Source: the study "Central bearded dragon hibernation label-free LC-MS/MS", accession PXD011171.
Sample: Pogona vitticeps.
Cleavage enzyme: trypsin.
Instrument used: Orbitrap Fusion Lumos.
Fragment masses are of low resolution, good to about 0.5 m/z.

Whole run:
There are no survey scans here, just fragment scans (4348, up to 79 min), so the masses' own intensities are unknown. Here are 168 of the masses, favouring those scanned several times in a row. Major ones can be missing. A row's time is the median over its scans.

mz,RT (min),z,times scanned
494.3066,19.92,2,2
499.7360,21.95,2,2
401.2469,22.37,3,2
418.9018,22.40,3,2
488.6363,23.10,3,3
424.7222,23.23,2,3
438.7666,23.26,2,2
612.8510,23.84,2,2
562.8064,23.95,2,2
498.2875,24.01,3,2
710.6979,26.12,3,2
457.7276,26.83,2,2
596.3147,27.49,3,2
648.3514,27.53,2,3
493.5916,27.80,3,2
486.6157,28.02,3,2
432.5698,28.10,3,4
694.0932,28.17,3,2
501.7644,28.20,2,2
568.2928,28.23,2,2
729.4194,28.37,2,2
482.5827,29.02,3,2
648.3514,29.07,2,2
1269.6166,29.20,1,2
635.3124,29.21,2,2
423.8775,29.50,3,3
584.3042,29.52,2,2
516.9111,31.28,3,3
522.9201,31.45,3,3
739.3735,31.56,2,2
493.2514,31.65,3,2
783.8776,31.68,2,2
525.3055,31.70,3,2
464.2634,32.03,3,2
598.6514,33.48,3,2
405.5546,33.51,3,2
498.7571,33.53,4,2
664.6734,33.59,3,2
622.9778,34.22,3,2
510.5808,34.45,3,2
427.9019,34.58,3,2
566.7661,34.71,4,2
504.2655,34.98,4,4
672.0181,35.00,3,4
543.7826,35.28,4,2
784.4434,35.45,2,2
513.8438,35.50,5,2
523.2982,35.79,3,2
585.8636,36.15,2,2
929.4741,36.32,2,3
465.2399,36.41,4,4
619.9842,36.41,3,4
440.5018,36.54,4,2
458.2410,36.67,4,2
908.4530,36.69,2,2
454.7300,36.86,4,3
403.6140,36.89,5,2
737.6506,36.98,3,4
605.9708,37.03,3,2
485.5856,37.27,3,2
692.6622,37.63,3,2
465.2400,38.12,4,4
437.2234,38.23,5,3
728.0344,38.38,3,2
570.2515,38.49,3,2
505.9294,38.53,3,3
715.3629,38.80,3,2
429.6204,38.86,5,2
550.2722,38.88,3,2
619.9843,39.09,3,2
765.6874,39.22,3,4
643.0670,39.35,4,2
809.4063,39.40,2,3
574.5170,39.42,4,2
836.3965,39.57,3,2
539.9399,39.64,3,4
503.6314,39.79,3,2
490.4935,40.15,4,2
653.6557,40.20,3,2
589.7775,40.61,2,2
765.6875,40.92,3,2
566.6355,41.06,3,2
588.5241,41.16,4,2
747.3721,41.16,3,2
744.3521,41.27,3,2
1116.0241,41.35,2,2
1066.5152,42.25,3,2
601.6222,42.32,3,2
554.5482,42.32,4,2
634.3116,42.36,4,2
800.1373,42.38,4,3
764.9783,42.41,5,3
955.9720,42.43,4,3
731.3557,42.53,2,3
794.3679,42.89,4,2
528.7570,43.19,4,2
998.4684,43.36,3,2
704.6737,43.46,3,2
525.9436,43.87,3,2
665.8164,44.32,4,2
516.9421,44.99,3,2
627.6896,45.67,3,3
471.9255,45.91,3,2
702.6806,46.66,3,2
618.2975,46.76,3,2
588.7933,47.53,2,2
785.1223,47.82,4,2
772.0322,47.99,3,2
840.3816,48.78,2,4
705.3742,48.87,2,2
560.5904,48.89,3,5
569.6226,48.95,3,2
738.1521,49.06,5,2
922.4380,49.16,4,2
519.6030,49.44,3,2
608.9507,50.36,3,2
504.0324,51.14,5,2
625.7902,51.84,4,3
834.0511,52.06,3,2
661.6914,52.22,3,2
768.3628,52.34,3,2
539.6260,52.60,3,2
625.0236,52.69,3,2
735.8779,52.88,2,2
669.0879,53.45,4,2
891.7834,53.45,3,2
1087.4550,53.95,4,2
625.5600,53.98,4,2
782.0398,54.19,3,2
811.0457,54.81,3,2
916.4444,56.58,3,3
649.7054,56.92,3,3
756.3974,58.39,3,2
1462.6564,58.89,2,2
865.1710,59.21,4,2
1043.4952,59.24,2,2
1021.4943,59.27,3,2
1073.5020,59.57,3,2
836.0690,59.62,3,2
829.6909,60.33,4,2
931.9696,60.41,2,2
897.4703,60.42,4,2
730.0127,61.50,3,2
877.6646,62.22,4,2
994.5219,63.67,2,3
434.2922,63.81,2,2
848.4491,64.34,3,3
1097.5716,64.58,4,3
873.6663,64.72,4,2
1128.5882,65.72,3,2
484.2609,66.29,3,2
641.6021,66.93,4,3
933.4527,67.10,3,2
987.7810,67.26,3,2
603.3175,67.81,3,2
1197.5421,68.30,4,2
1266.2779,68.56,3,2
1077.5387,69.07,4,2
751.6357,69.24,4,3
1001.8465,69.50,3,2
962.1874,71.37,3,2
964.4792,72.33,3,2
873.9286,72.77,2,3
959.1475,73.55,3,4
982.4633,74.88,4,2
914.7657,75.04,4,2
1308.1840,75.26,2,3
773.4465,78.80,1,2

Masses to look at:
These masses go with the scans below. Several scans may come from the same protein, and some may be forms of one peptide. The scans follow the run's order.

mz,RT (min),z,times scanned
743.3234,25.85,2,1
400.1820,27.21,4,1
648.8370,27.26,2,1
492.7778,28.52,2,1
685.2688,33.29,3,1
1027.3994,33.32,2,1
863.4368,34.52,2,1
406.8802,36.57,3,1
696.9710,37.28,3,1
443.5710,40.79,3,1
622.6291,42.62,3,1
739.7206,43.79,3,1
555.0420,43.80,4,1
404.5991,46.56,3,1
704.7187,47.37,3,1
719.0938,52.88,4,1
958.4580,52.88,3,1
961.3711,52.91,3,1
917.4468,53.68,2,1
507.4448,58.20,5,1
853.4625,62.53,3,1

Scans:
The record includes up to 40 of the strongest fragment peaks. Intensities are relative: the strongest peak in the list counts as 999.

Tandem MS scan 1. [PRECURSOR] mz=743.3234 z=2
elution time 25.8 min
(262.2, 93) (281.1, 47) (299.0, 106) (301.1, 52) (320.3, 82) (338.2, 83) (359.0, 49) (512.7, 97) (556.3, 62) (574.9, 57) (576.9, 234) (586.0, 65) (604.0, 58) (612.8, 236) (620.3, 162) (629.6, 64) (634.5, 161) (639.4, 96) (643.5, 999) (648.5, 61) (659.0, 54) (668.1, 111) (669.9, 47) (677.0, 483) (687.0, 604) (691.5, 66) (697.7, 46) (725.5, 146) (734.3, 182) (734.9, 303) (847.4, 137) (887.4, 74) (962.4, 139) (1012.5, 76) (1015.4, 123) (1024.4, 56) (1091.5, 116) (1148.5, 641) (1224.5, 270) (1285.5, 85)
What each peak is: 262.2 [y2], 691.5 [y6], 847.4 [y7], 962.4 [y8], 1091.5 [y9], 1148.5 [y10], 574.9 [y10^2+], 1285.5 [y11], 643.5 [y11^2+], 687.0 [y12^2+], 338.2 [b3], 639.4 [b6], 1012.5 [b9], 1224.5 [b11], 612.8 [b11^2+], 677.0 [b12^2+], 359.0 [y3-18], 634.5 [y11-18^2+], 320.3 [b3-18 or b6^2+], 734.3 [parent-18^2+]
Top hit: ISHGEDRC(+57.02)GPDKD (prob. 0.99)
From: Protein S100-A7 (S100A7, A0A6J0V7A6)

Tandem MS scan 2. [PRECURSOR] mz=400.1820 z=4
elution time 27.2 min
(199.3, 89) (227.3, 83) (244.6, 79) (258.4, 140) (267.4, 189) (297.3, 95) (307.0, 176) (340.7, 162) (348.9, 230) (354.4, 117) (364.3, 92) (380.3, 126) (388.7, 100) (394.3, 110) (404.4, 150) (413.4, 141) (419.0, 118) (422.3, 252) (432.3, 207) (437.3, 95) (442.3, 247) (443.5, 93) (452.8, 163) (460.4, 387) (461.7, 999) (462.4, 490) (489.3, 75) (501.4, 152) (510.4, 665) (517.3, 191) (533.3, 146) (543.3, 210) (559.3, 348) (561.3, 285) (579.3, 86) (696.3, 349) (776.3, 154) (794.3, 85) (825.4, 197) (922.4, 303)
What each peak is: 422.3 [y3], 559.3 [y4], 696.3 [y5], 825.4 [y6], 413.4 [y6^2+], 922.4 [y7], 461.7 [y7^2+], 510.4 [y8^2+], 340.7 [y8^3+], 579.3 [b5], 452.8 [y7-18^2+], 501.4 [y8-18^2+], 297.3 [b3-18]
Top hit: EGKYTPPEHHC(+57.02)DK (prob. 0.99)
From: NADH dehydrogenase [ubiquinone] iron-sulfur protein 5 (NDUFS5, A0A6J0UDM3)

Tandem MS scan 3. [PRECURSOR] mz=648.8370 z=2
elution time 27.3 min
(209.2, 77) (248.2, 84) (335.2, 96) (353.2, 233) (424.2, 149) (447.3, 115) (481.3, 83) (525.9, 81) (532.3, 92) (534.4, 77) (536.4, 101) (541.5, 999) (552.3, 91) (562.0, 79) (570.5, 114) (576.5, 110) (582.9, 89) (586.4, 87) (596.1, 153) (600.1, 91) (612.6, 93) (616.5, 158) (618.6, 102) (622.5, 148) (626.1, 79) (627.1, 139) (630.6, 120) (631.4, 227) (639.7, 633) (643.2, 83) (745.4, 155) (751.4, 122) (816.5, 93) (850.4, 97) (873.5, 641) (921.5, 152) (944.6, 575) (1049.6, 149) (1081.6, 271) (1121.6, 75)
What each peak is: 248.2 [y2], 447.3 [y4], 745.4 [y7], 816.5 [y8], 873.5 [y9], 944.6 [y10], 1081.6 [y11], 541.5 [y11^2+], 353.2 [b3], 424.2 [b4], 481.3 [b5], 552.3 [b6], 751.4 [b8], 850.4 [b9], 921.5 [b10], 1049.6 [b11], 532.3 [y11-18^2+], 335.2 [b3-18], 534.4 [b6-18], 639.7 [parent-18^2+]
Top hit: SQHAGAAQVAQTK (prob. 0.99)
From: ATP-dependent RNA helicase (DDX1, A0A6J0T1K7)

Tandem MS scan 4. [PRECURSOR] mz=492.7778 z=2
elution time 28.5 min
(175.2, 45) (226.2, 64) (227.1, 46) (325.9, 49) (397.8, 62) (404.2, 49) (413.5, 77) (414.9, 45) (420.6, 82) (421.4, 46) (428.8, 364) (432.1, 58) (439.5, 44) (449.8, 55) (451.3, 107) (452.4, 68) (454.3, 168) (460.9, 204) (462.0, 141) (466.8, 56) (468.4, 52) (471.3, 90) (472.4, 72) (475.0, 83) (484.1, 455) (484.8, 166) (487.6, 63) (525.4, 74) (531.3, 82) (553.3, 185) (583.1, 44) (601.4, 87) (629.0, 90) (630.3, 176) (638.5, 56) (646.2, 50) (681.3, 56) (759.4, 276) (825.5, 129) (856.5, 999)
What each peak is: 175.2 [y1], 531.3 [y4], 630.3 [y5], 759.4 [y6], 856.5 [y7], 428.8 [y7^2+], 226.2 [b2], 454.3 [b4], 553.3 [b5], 681.3 [b6], 525.4 [a5], 484.1 [parent-18^2+]
Top hit: KPEVVQER (prob. 0.99)
From: Hepatoma-derived growth factor-related protein 2 (HDGFL2, A0ABM5EM56)

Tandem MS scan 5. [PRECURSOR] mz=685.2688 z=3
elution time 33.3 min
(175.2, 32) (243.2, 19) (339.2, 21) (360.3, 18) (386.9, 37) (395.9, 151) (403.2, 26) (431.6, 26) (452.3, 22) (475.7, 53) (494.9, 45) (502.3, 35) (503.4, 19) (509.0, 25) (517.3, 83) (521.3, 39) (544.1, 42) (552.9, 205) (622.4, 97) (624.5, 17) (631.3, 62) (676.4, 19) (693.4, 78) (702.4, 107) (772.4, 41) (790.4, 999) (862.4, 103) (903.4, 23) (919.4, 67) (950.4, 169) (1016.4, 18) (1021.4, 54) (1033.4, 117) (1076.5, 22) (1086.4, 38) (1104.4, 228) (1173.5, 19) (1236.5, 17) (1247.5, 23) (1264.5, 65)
What each peak is: 175.2 [y1], 521.3 [y4], 622.4 [y5], 693.4 [y6], 790.4 [y7], 395.9 [y7^2+], 950.4 [y8], 475.7 [y8^2+], 1021.4 [y9], 339.2 [b3], 502.3 [b4], 631.3 [b5], 702.4 [b6], 862.4 [b7], 919.4 [b8], 1033.4 [b9], 517.3 [b9^2+], 1104.4 [b10], 552.9 [b10^2+], 1264.5 [b11], 772.4 [y7-18], 1086.4 [b10-18], 1247.5 [b11-17]
Top hit: NSHYEAC(+57.02)GNAC(+57.02)PATC(+57.02)ADR (prob. 0.99)
From: IgGFc-binding protein-like (LOC110091486, A0A6J0VEL6)

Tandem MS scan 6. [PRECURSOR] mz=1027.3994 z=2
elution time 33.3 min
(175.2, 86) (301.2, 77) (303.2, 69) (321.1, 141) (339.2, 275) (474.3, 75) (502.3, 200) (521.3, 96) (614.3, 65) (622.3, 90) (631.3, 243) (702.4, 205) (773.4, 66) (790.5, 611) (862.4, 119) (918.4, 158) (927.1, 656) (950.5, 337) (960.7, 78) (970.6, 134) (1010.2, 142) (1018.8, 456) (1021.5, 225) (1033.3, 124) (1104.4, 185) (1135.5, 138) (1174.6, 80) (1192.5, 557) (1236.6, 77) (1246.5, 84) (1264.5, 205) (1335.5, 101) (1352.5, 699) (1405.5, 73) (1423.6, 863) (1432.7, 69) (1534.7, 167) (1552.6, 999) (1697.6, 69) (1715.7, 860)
The same neutral mass as scan 5, in a different charge state and at about the same time. The peaks in common include that scan's b10, b11, y1, y4, y5, y7, y8 and y9.
What each peak is: 175.2 [y1], 521.3 [y4], 622.3 [y5], 790.5 [y7], 950.5 [y8], 1021.5 [y9], 1135.5 [y10], 1192.5 [y11], 1352.5 [y12], 1423.6 [y13], 1552.6 [y14], 1715.7 [y15], 927.1 [y16^2+], 970.6 [y17^2+], 339.2 [b3], 502.3 [b4], 631.3 [b5], 702.4 [b6], 862.4 [b7], 1033.3 [b9], 1104.4 [b10], 1264.5 [b11], 1432.7 [b13], 773.4 [y7-17], 1174.6 [y11-18], 1335.5 [y12-17], 1405.5 [y13-18], 1534.7 [y14-18], 1697.6 [y15-18], 321.1 [b3-18], 614.3 [b5-17], 1246.5 [b11-18], 474.3 [a4], 1236.6 [a11], 1018.8 [parent-18^2+]
Top hit: NSHYEAC(+57.02)GNAC(+57.02)PATC(+57.02)ADR (prob. 0.99)
From: IgGFc-binding protein-like (LOC110091486, A0A6J0VEL6)

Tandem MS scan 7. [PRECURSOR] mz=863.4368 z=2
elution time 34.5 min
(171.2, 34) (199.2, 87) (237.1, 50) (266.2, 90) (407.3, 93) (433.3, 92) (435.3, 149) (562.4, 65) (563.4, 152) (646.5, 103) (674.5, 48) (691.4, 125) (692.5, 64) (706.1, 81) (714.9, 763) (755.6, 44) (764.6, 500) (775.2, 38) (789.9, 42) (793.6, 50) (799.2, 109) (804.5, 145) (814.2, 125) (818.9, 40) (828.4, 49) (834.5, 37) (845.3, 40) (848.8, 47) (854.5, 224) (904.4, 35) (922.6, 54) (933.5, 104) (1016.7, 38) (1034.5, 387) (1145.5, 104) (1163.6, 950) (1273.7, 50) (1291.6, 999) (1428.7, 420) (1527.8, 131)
What each peak is: 433.3 [y3], 562.4 [y4], 691.4 [y5], 804.5 [y6], 933.5 [y7], 1034.5 [y8], 1163.6 [y9], 1291.6 [y10], 646.5 [y10^2+], 1428.7 [y11], 714.9 [y11^2+], 1527.8 [y12], 764.6 [y12^2+], 814.2 [y13^2+], 199.2 [b2], 435.3 [b4], 563.4 [b5], 793.6 [b7], 922.6 [b8], 789.9 [b13^2+], 1145.5 [y9-18], 1273.7 [y10-18], 706.1 [y11-18^2+], 755.6 [y12-18^2+], 674.5 [b6-18], 904.4 [b8-18], 171.2 [a2], 407.3 [a4], 854.5 [parent-18^2+]
Top hit: VVVHKETELEEERE (prob. 0.99)
From: Band 4.1-like protein 2 isoform X2 (EPB41L2, A0A6J0TD99)

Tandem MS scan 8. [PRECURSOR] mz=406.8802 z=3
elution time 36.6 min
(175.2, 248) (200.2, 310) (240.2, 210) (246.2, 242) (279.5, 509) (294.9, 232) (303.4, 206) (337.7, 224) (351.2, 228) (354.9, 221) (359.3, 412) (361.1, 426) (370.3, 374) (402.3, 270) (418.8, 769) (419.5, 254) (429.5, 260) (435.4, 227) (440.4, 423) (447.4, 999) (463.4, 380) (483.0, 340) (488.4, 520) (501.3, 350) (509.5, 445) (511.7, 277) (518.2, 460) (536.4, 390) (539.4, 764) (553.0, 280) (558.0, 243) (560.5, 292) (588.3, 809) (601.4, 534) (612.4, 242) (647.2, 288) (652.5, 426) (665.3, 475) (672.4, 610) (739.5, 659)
What each peak is: 175.2 [y1], 246.2 [y2], 359.3 [y3], 488.4 [y4], 601.4 [y5], 672.4 [y6], 429.5 [y8^2+], 509.5 [y9^2+], 553.0 [y10^2+]
Top hit: NSC(+57.02)GKALEIAR (prob. 0.99)
From: Glutaryl-CoA dehydrogenase, mitochondrial (GCDH, A0ABM5FQI7)

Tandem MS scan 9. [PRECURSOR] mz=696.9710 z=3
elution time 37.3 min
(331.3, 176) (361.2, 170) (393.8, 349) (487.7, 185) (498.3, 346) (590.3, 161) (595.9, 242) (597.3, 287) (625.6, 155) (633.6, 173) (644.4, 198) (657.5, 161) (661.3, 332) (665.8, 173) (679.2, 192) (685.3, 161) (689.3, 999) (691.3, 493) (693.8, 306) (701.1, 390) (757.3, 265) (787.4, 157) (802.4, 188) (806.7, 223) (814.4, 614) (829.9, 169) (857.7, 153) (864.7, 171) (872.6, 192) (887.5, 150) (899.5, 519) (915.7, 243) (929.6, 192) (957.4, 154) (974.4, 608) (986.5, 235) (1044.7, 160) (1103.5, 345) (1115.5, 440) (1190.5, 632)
What each peak is: 361.2 [y3], 498.3 [y4], 597.3 [y5], 757.3 [y6], 814.4 [y7], 974.4 [y8], 487.7 [y8^2+], 1103.5 [y9], 1190.5 [y10], 595.9 [y10^2+], 701.1 [y12^2+], 590.3 [b5], 689.3 [b6], 393.8 [b7^2+], 899.5 [b8], 986.5 [b9], 1115.5 [b10], 929.6 [b16^2+], 787.4 [b14-18^2+], 691.3 [parent-18^3+]
Top hit: SGERC(+57.02)VPLSEC(+57.02)GC(+57.02)VHEGR (prob. 0.99)
From: IgGFc-binding protein-like (LOC110091486, A0A6J0VEL6)

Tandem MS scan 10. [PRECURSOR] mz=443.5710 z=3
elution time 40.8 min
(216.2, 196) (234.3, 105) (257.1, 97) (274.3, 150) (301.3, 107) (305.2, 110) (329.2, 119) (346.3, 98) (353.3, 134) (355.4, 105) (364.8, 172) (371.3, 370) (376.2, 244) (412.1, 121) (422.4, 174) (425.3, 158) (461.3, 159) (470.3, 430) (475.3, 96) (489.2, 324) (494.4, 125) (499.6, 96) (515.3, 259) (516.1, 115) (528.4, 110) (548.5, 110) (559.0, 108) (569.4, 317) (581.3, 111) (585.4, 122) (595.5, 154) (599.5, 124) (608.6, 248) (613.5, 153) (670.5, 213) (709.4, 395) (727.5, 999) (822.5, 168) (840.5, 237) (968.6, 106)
What each peak is: 234.3 [y2], 371.3 [y3], 470.3 [y4], 569.4 [y5], 670.5 [y6], 727.5 [y7], 840.5 [y8], 968.6 [y10], 528.4 [y11^2+], 608.6 [y12^2+], 274.3 [b2], 489.2 [b5], 548.5 [b11^2+], 216.2 [y2-18], 353.3 [y3-18], 355.4 [y7-18^2+], 822.5 [y8-18], 461.3 [a5]
Top hit: LC(+57.02)SGAIGTVVHSK (prob. 0.99)
From: Mitochondrial carrier homolog 2 (MTCH2, A0A6J0TGU7)

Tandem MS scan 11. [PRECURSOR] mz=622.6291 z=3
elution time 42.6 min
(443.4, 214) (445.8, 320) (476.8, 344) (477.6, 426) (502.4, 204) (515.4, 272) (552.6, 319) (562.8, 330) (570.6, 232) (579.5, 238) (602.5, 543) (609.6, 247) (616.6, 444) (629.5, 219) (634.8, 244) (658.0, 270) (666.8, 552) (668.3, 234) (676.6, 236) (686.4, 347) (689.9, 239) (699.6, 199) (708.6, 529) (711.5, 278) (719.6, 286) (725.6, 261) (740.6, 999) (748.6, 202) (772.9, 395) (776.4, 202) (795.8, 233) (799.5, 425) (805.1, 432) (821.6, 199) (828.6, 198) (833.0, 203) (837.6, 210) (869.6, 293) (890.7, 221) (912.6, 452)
What each peak is: 445.8 [y7^2+], 502.4 [y8^2+], 602.5 [y10^2+], 666.8 [y11^2+], 740.6 [y12^2+], 805.1 [y13^2+], 869.6 [y14^2+], 776.4 [y6-17], 837.6 [b15-18^2+]
Top hit: GAEEM(+15.99)ETVIPTDVM(+15.99)RR (prob. 0.90)
From: protein deglycase (PARK7, A0A6J0U6X8)

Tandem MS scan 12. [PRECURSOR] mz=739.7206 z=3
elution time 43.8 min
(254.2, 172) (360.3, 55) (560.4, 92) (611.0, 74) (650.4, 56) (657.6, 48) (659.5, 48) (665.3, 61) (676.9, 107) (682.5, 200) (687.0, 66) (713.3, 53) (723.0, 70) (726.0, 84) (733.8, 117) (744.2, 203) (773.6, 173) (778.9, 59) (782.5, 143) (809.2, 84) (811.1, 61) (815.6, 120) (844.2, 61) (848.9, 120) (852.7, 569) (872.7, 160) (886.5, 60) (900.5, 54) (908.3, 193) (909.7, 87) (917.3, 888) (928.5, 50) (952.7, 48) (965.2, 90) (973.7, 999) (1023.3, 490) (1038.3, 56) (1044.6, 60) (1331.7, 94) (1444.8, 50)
What each peak is: 360.3 [y3], 560.4 [y5], 659.5 [y6], 773.6 [y7], 886.5 [y8], 665.3 [y12^2+], 744.2 [y14^2+], 809.2 [y15^2+], 852.7 [y16^2+], 917.3 [y17^2+], 973.7 [y18^2+], 1023.3 [y19^2+], 682.5 [y19^3+], 1331.7 [b13], 1444.8 [b14], 723.0 [b14^2+], 908.3 [y17-18^2+], 254.2 [b3-18], 733.8 [parent-18^3+]
Top hit: ATVLESEGTRESAINVAEGRK (prob. 0.99)
From: Stomatin-like protein 2, mitochondrial (STOML2, A0ABM5FUT6)

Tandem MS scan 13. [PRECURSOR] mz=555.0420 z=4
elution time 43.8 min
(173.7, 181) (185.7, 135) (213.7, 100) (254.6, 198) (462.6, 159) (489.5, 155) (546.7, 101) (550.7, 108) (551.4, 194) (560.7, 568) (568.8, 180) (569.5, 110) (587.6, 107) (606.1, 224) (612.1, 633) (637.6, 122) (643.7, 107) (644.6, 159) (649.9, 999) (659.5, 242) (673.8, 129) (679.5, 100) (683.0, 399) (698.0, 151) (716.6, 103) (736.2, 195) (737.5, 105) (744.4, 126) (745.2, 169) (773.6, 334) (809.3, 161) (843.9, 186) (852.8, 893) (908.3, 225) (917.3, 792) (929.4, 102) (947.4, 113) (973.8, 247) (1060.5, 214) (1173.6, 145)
The same neutral mass as scan 12, at another charge and at about the same time. Shared peaks include scan 12's y5, y6, y7, y14^2+, y15^2+, y16^2+, y17^2+ and y18^2+.
What each peak is: 489.5 [y4], 560.7 [y5], 659.5 [y6], 773.6 [y7], 744.4 [y14^2+], 809.3 [y15^2+], 852.8 [y16^2+], 568.8 [y16^3+], 917.3 [y17^2+], 612.1 [y17^3+], 973.8 [y18^2+], 929.4 [b18^2+], 908.3 [y17-18^2+], 587.6 [y11^2+ or b11^2+], 1173.6 [b11 or y11], 550.7 [parent-18^4+]
Top hit: ATVLESEGTRESAINVAEGRK (prob. 0.99)
From: Stomatin-like protein 2, mitochondrial (STOML2, A0ABM5FUT6)

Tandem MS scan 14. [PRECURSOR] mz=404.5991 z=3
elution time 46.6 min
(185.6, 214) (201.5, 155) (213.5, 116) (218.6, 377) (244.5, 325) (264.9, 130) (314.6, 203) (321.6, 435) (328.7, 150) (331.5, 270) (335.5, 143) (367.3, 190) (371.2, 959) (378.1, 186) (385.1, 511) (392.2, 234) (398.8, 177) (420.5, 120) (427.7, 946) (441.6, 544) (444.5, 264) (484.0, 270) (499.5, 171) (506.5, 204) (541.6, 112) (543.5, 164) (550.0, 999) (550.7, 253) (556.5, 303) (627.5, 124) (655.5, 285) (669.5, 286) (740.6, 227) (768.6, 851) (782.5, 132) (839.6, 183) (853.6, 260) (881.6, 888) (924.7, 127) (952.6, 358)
What each peak is: 444.5 [y4], 543.5 [y5], 506.5 [y9^2+], 550.0 [y10^2+], 367.3 [y10^3+], 556.5 [b5], 669.5 [b6], 335.5 [b6^2+], 768.6 [b7], 385.1 [b7^2+], 881.6 [b8], 441.6 [b8^2+], 398.8 [parent-18^3+]
Top hit: (+42.01)-ASKRALVILAK (prob. 0.99)
From: protein deglycase (PARK7, A0A6J0U6X8)

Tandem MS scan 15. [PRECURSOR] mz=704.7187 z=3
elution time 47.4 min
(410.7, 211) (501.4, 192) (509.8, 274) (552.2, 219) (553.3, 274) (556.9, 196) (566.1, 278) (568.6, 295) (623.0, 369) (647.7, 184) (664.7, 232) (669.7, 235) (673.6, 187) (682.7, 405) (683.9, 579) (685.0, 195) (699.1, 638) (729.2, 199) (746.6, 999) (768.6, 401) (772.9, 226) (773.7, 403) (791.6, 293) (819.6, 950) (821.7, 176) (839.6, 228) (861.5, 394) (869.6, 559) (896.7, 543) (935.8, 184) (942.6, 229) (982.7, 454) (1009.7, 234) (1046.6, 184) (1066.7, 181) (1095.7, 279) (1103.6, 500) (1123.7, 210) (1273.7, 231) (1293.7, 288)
What each peak is: 746.6 [y6], 861.5 [y7], 1046.6 [y9], 1103.6 [y10], 552.2 [y10^2+], 1273.7 [y12], 568.6 [b6], 669.7 [b7], 768.6 [b8], 839.6 [b9], 896.7 [b10], 1009.7 [b11], 1066.7 [b12], 1123.7 [b13], 683.9 [b15^2+], 821.7 [b9-18], 772.9 [y15^2+ or b17-18^2+], 699.1 [parent-18^3+]
Top hit: RAGIAVTVAGLGGKDPVQC(+57.02)SR (prob. 0.99)
From: protein deglycase (PARK7, A0A6J0U6X8)

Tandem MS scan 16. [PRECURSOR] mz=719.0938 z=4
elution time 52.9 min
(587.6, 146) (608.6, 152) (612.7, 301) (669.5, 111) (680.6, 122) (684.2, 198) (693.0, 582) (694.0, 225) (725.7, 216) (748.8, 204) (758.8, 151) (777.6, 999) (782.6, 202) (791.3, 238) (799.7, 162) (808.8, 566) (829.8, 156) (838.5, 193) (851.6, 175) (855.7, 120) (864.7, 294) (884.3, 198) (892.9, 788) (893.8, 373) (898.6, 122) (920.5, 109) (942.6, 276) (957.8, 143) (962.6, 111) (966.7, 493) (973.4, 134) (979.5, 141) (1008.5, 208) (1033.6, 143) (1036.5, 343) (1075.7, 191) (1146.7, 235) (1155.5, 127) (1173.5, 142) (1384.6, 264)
What each peak is: 777.6 [y7], 979.5 [y9], 1036.5 [y10], 1173.5 [y11], 587.6 [y11^2+], 1384.6 [y13], 693.0 [y13^2+], 864.7 [y16^2+], 892.9 [y17^2+], 966.7 [y18^2+], 612.7 [b6], 725.7 [b7], 782.6 [b8], 942.6 [b9], 1146.7 [b11], 1155.5 [y11-18], 855.7 [y16-18^2+], 957.8 [y18-18^2+]
Top hit: LAKGEIIGC(+57.02)FGLTEPNHGSDPGSMETR (prob. 0.99)
From: Glutaryl-CoA dehydrogenase, mitochondrial (GCDH, A0ABM5FQI7)

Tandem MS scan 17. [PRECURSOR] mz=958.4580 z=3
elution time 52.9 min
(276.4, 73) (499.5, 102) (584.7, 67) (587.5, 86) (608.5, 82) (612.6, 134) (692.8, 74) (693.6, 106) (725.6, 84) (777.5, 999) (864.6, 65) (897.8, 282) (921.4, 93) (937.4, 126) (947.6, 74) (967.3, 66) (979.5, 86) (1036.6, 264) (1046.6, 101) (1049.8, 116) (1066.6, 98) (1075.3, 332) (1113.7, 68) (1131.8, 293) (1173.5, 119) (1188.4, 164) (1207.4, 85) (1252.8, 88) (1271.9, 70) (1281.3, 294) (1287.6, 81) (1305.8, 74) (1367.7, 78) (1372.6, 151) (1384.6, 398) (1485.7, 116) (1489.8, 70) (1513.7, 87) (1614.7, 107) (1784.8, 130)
The same neutral mass as scan 16, in a different charge state and at about the same time. Recurring here: scan 16's y7, y9, y10, y11, y11^2+, y13, y13^2+ and y16^2+.
What each peak is: 276.4 [y2], 777.5 [y7], 979.5 [y9], 1036.6 [y10], 1173.5 [y11], 587.5 [y11^2+], 1287.6 [y12], 1384.6 [y13], 692.8 [y13^2+], 1513.7 [y14], 1614.7 [y15], 864.6 [y16^2+], 1784.8 [y17], 1046.6 [y19^2+], 1075.3 [y20^2+], 1131.8 [y21^2+], 1188.4 [y22^2+], 1252.8 [y23^2+], 1281.3 [y24^2+], 499.5 [b5], 612.6 [b6], 725.6 [b7], 1489.8 [b14], 1367.7 [y13-17], 584.7 [a6]
Top hit: LAKGEIIGC(+57.02)FGLTEPNHGSDPGSMETR (prob. 0.99)
From: Glutaryl-CoA dehydrogenase, mitochondrial (GCDH, A0ABM5FQI7)

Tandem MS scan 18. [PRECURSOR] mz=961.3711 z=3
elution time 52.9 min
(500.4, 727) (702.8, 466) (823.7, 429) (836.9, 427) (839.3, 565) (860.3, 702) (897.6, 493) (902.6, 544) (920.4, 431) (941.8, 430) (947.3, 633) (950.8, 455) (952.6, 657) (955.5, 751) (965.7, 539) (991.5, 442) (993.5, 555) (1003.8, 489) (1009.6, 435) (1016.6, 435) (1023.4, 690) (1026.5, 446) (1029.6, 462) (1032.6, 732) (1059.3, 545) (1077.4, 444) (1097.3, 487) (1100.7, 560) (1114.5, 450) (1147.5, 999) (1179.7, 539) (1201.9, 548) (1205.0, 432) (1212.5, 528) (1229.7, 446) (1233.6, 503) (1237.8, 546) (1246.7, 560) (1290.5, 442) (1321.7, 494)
What each peak is: 500.4 [y4], 1032.6 [y9], 1147.5 [y10], 1246.7 [y11], 955.5 [parent-18^3+]
Top hit: NC(+57.02)FEGC(+57.02)QC(+57.02)NDGYMVDGDTC(+57.02)VPIDR (prob. 0.90)
From: IgGFc-binding protein-like (LOC110091486, A0A6J0VEL6)

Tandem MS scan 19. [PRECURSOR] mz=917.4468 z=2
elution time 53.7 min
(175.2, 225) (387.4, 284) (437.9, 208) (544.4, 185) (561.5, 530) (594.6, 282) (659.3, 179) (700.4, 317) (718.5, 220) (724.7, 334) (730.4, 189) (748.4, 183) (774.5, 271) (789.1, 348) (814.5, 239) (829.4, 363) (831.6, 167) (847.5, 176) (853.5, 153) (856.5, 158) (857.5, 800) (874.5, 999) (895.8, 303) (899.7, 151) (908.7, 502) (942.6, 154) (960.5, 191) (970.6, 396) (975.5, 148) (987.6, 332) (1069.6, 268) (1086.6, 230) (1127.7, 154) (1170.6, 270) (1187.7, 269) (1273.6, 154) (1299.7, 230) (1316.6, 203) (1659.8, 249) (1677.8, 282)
Against scan 11, this peptide measures about 31.99 Da lighter. Moved by the same mass, divided by the ion's charge: scan 11's y12^2+ to 724.7, y13^2+ to 789.1, y14^2+ to 853.5.
What each peak is: 175.2 [y1], 561.5 [y4], 874.5 [y7], 987.6 [y8], 1086.6 [y9], 1187.7 [y10], 594.6 [y10^2+], 1316.6 [y11], 724.7 [y12^2+], 789.1 [y13^2+], 853.5 [y14^2+], 387.4 [b4], 748.4 [b7], 847.5 [b8], 960.5 [b9], 1273.6 [b12], 1659.8 [b15], 856.5 [y7-18], 857.5 [y7-17], 970.6 [y8-17], 1069.6 [y9-17], 1170.6 [y10-17], 1299.7 [y11-17], 730.4 [b7-18], 829.4 [b8-18], 942.6 [b9-18], 659.3 [y5-17 or y11^2+], 908.7 [parent-18^2+]
Top hit: GAEEMETVIPTDVMRR (prob. 0.99)
From: protein deglycase (PARK7, A0A6J0U6X8)

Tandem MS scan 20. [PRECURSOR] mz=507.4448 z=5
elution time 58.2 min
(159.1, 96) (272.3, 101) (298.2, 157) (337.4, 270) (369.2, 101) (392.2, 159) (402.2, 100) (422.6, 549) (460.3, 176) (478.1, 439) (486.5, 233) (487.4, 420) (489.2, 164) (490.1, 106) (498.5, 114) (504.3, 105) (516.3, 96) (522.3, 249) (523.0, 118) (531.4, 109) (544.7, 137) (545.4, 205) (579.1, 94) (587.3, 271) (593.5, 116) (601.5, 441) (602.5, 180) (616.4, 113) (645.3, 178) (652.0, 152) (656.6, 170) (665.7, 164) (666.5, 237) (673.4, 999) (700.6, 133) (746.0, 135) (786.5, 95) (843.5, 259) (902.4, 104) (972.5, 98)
What each peak is: 487.4 [y4], 616.4 [y5], 673.4 [y6], 337.4 [y6^2+], 786.5 [y7], 843.5 [y8], 422.6 [y8^2+], 972.5 [y9], 522.3 [y10^2+], 402.2 [y11^3+], 298.2 [b2], 369.2 [b3], 516.3 [b4], 645.3 [b5], 902.4 [b7], 601.5 [b9^2+], 746.0 [b11^2+], 593.5 [y11-18^2+], 544.7 [b8^2+ or y14^3+], 159.1 [imm. W]
Top hit: C(+57.02)HAFEKEWLEC(+57.02)AEGIGELRAK (prob. 0.99)
From: NADH dehydrogenase [ubiquinone] iron-sulfur protein 5 (NDUFS5, A0A6J0UDM3)

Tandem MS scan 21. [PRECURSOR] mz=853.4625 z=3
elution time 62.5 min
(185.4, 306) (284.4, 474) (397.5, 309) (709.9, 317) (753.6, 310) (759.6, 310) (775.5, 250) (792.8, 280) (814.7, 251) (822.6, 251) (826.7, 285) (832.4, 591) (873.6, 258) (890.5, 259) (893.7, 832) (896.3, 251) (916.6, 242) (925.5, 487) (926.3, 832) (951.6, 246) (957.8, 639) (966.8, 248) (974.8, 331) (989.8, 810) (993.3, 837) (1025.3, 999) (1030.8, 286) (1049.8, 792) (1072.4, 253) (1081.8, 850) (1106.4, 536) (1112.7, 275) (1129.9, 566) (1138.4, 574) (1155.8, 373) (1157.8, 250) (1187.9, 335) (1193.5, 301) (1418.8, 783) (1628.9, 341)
What each peak is: 890.5 [y7], 989.8 [y17^2+], 1025.3 [y18^2+], 1081.8 [y19^2+], 1138.4 [y20^2+], 1187.9 [y21^2+], 185.4 [b2], 284.4 [b3], 397.5 [b4], 709.9 [b7], 966.8 [b10], 775.5 [y6-18], 873.6 [y7-17], 916.6 [y16-18^2+]
Top hit: ALVILAKGAEEMETVIPTDVM(+15.99)RR (prob. 0.80); alternatively ALVILAKGAEEM(+15.99)ETVIPTDVMRR (prob. 0.05)
The site of the modification is ambiguous.
From: protein deglycase (PARK7, A0A6J0U6X8)

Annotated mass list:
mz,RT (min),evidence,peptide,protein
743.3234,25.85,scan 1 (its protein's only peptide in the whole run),ISHGEDRC(+57.02)GPDKD,S100A7 (rests on one peptide)
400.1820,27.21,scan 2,EGKYTPPEHHC(+57.02)DK,NDUFS5
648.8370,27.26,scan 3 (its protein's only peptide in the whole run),SQHAGAAQVAQTK,DDX1 (rests on one peptide)
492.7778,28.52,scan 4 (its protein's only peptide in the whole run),KPEVVQER,HDGFL2 (rests on one peptide)
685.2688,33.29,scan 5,NSHYEAC(+57.02)GNAC(+57.02)PATC(+57.02)ADR,IgGFc-binding protein-like (A0A6J0VEL6)
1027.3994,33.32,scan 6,NSHYEAC(+57.02)GNAC(+57.02)PATC(+57.02)ADR,IgGFc-binding protein-like (A0A6J0VEL6)
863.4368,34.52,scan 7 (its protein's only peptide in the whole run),VVVHKETELEEERE,EPB41L2 (rests on one peptide)
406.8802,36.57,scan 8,NSC(+57.02)GKALEIAR,GCDH
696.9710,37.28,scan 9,SGERC(+57.02)VPLSEC(+57.02)GC(+57.02)VHEGR,IgGFc-binding protein-like (A0A6J0VEL6)
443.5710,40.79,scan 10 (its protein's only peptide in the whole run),LC(+57.02)SGAIGTVVHSK,MTCH2 (rests on one peptide)
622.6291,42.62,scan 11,GAEEM(+15.99)ETVIPTDVM(+15.99)RR,PARK7
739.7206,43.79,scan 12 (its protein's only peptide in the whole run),ATVLESEGTRESAINVAEGRK,STOML2 (rests on one peptide)
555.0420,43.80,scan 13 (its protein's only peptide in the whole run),ATVLESEGTRESAINVAEGRK,STOML2 (rests on one peptide)
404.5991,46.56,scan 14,(+42.01)-ASKRALVILAK,PARK7
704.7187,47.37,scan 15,RAGIAVTVAGLGGKDPVQC(+57.02)SR,PARK7
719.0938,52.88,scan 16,LAKGEIIGC(+57.02)FGLTEPNHGSDPGSMETR,GCDH
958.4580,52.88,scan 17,LAKGEIIGC(+57.02)FGLTEPNHGSDPGSMETR,GCDH
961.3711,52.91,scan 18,NC(+57.02)FEGC(+57.02)QC(+57.02)NDGYMVDGDTC(+57.02)VPIDR,IgGFc-binding protein-like (A0A6J0VEL6)
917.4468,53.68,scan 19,GAEEMETVIPTDVMRR,PARK7
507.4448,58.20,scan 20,C(+57.02)HAFEKEWLEC(+57.02)AEGIGELRAK,NDUFS5
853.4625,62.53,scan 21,ALVILAKGAEEMETVIPTDVM(+15.99)RR (site uncertain),PARK7

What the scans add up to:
- Scans 2 and 20: 2 peptides of NADH dehydrogenase [ubiquinone] iron-sulfur protein 5 (NDUFS5, A0A6J0UDM3). These scans cover residues 33-53 and 89-101 of its 101 residues.
- Scans 5, 6, 9 and 18: 3 peptides of IgGFc-binding protein-like (LOC110091486, A0A6J0VEL6). These scans cover residues 448-465, 875-892 and 1251-1274 of its 1505 residues.
- Scans 8, 16 and 17: 2 peptides of Glutaryl-CoA dehydrogenase, mitochondrial (GCDH, A0ABM5FQI7). These scans cover residues 172-198 and 377-387 of its 442 residues.
- Scans 11, 14, 15, 19 and 21: 4 peptides of protein deglycase (PARK7, A0A6J0U6X8). These scans cover residues 2-48 of its 189 residues.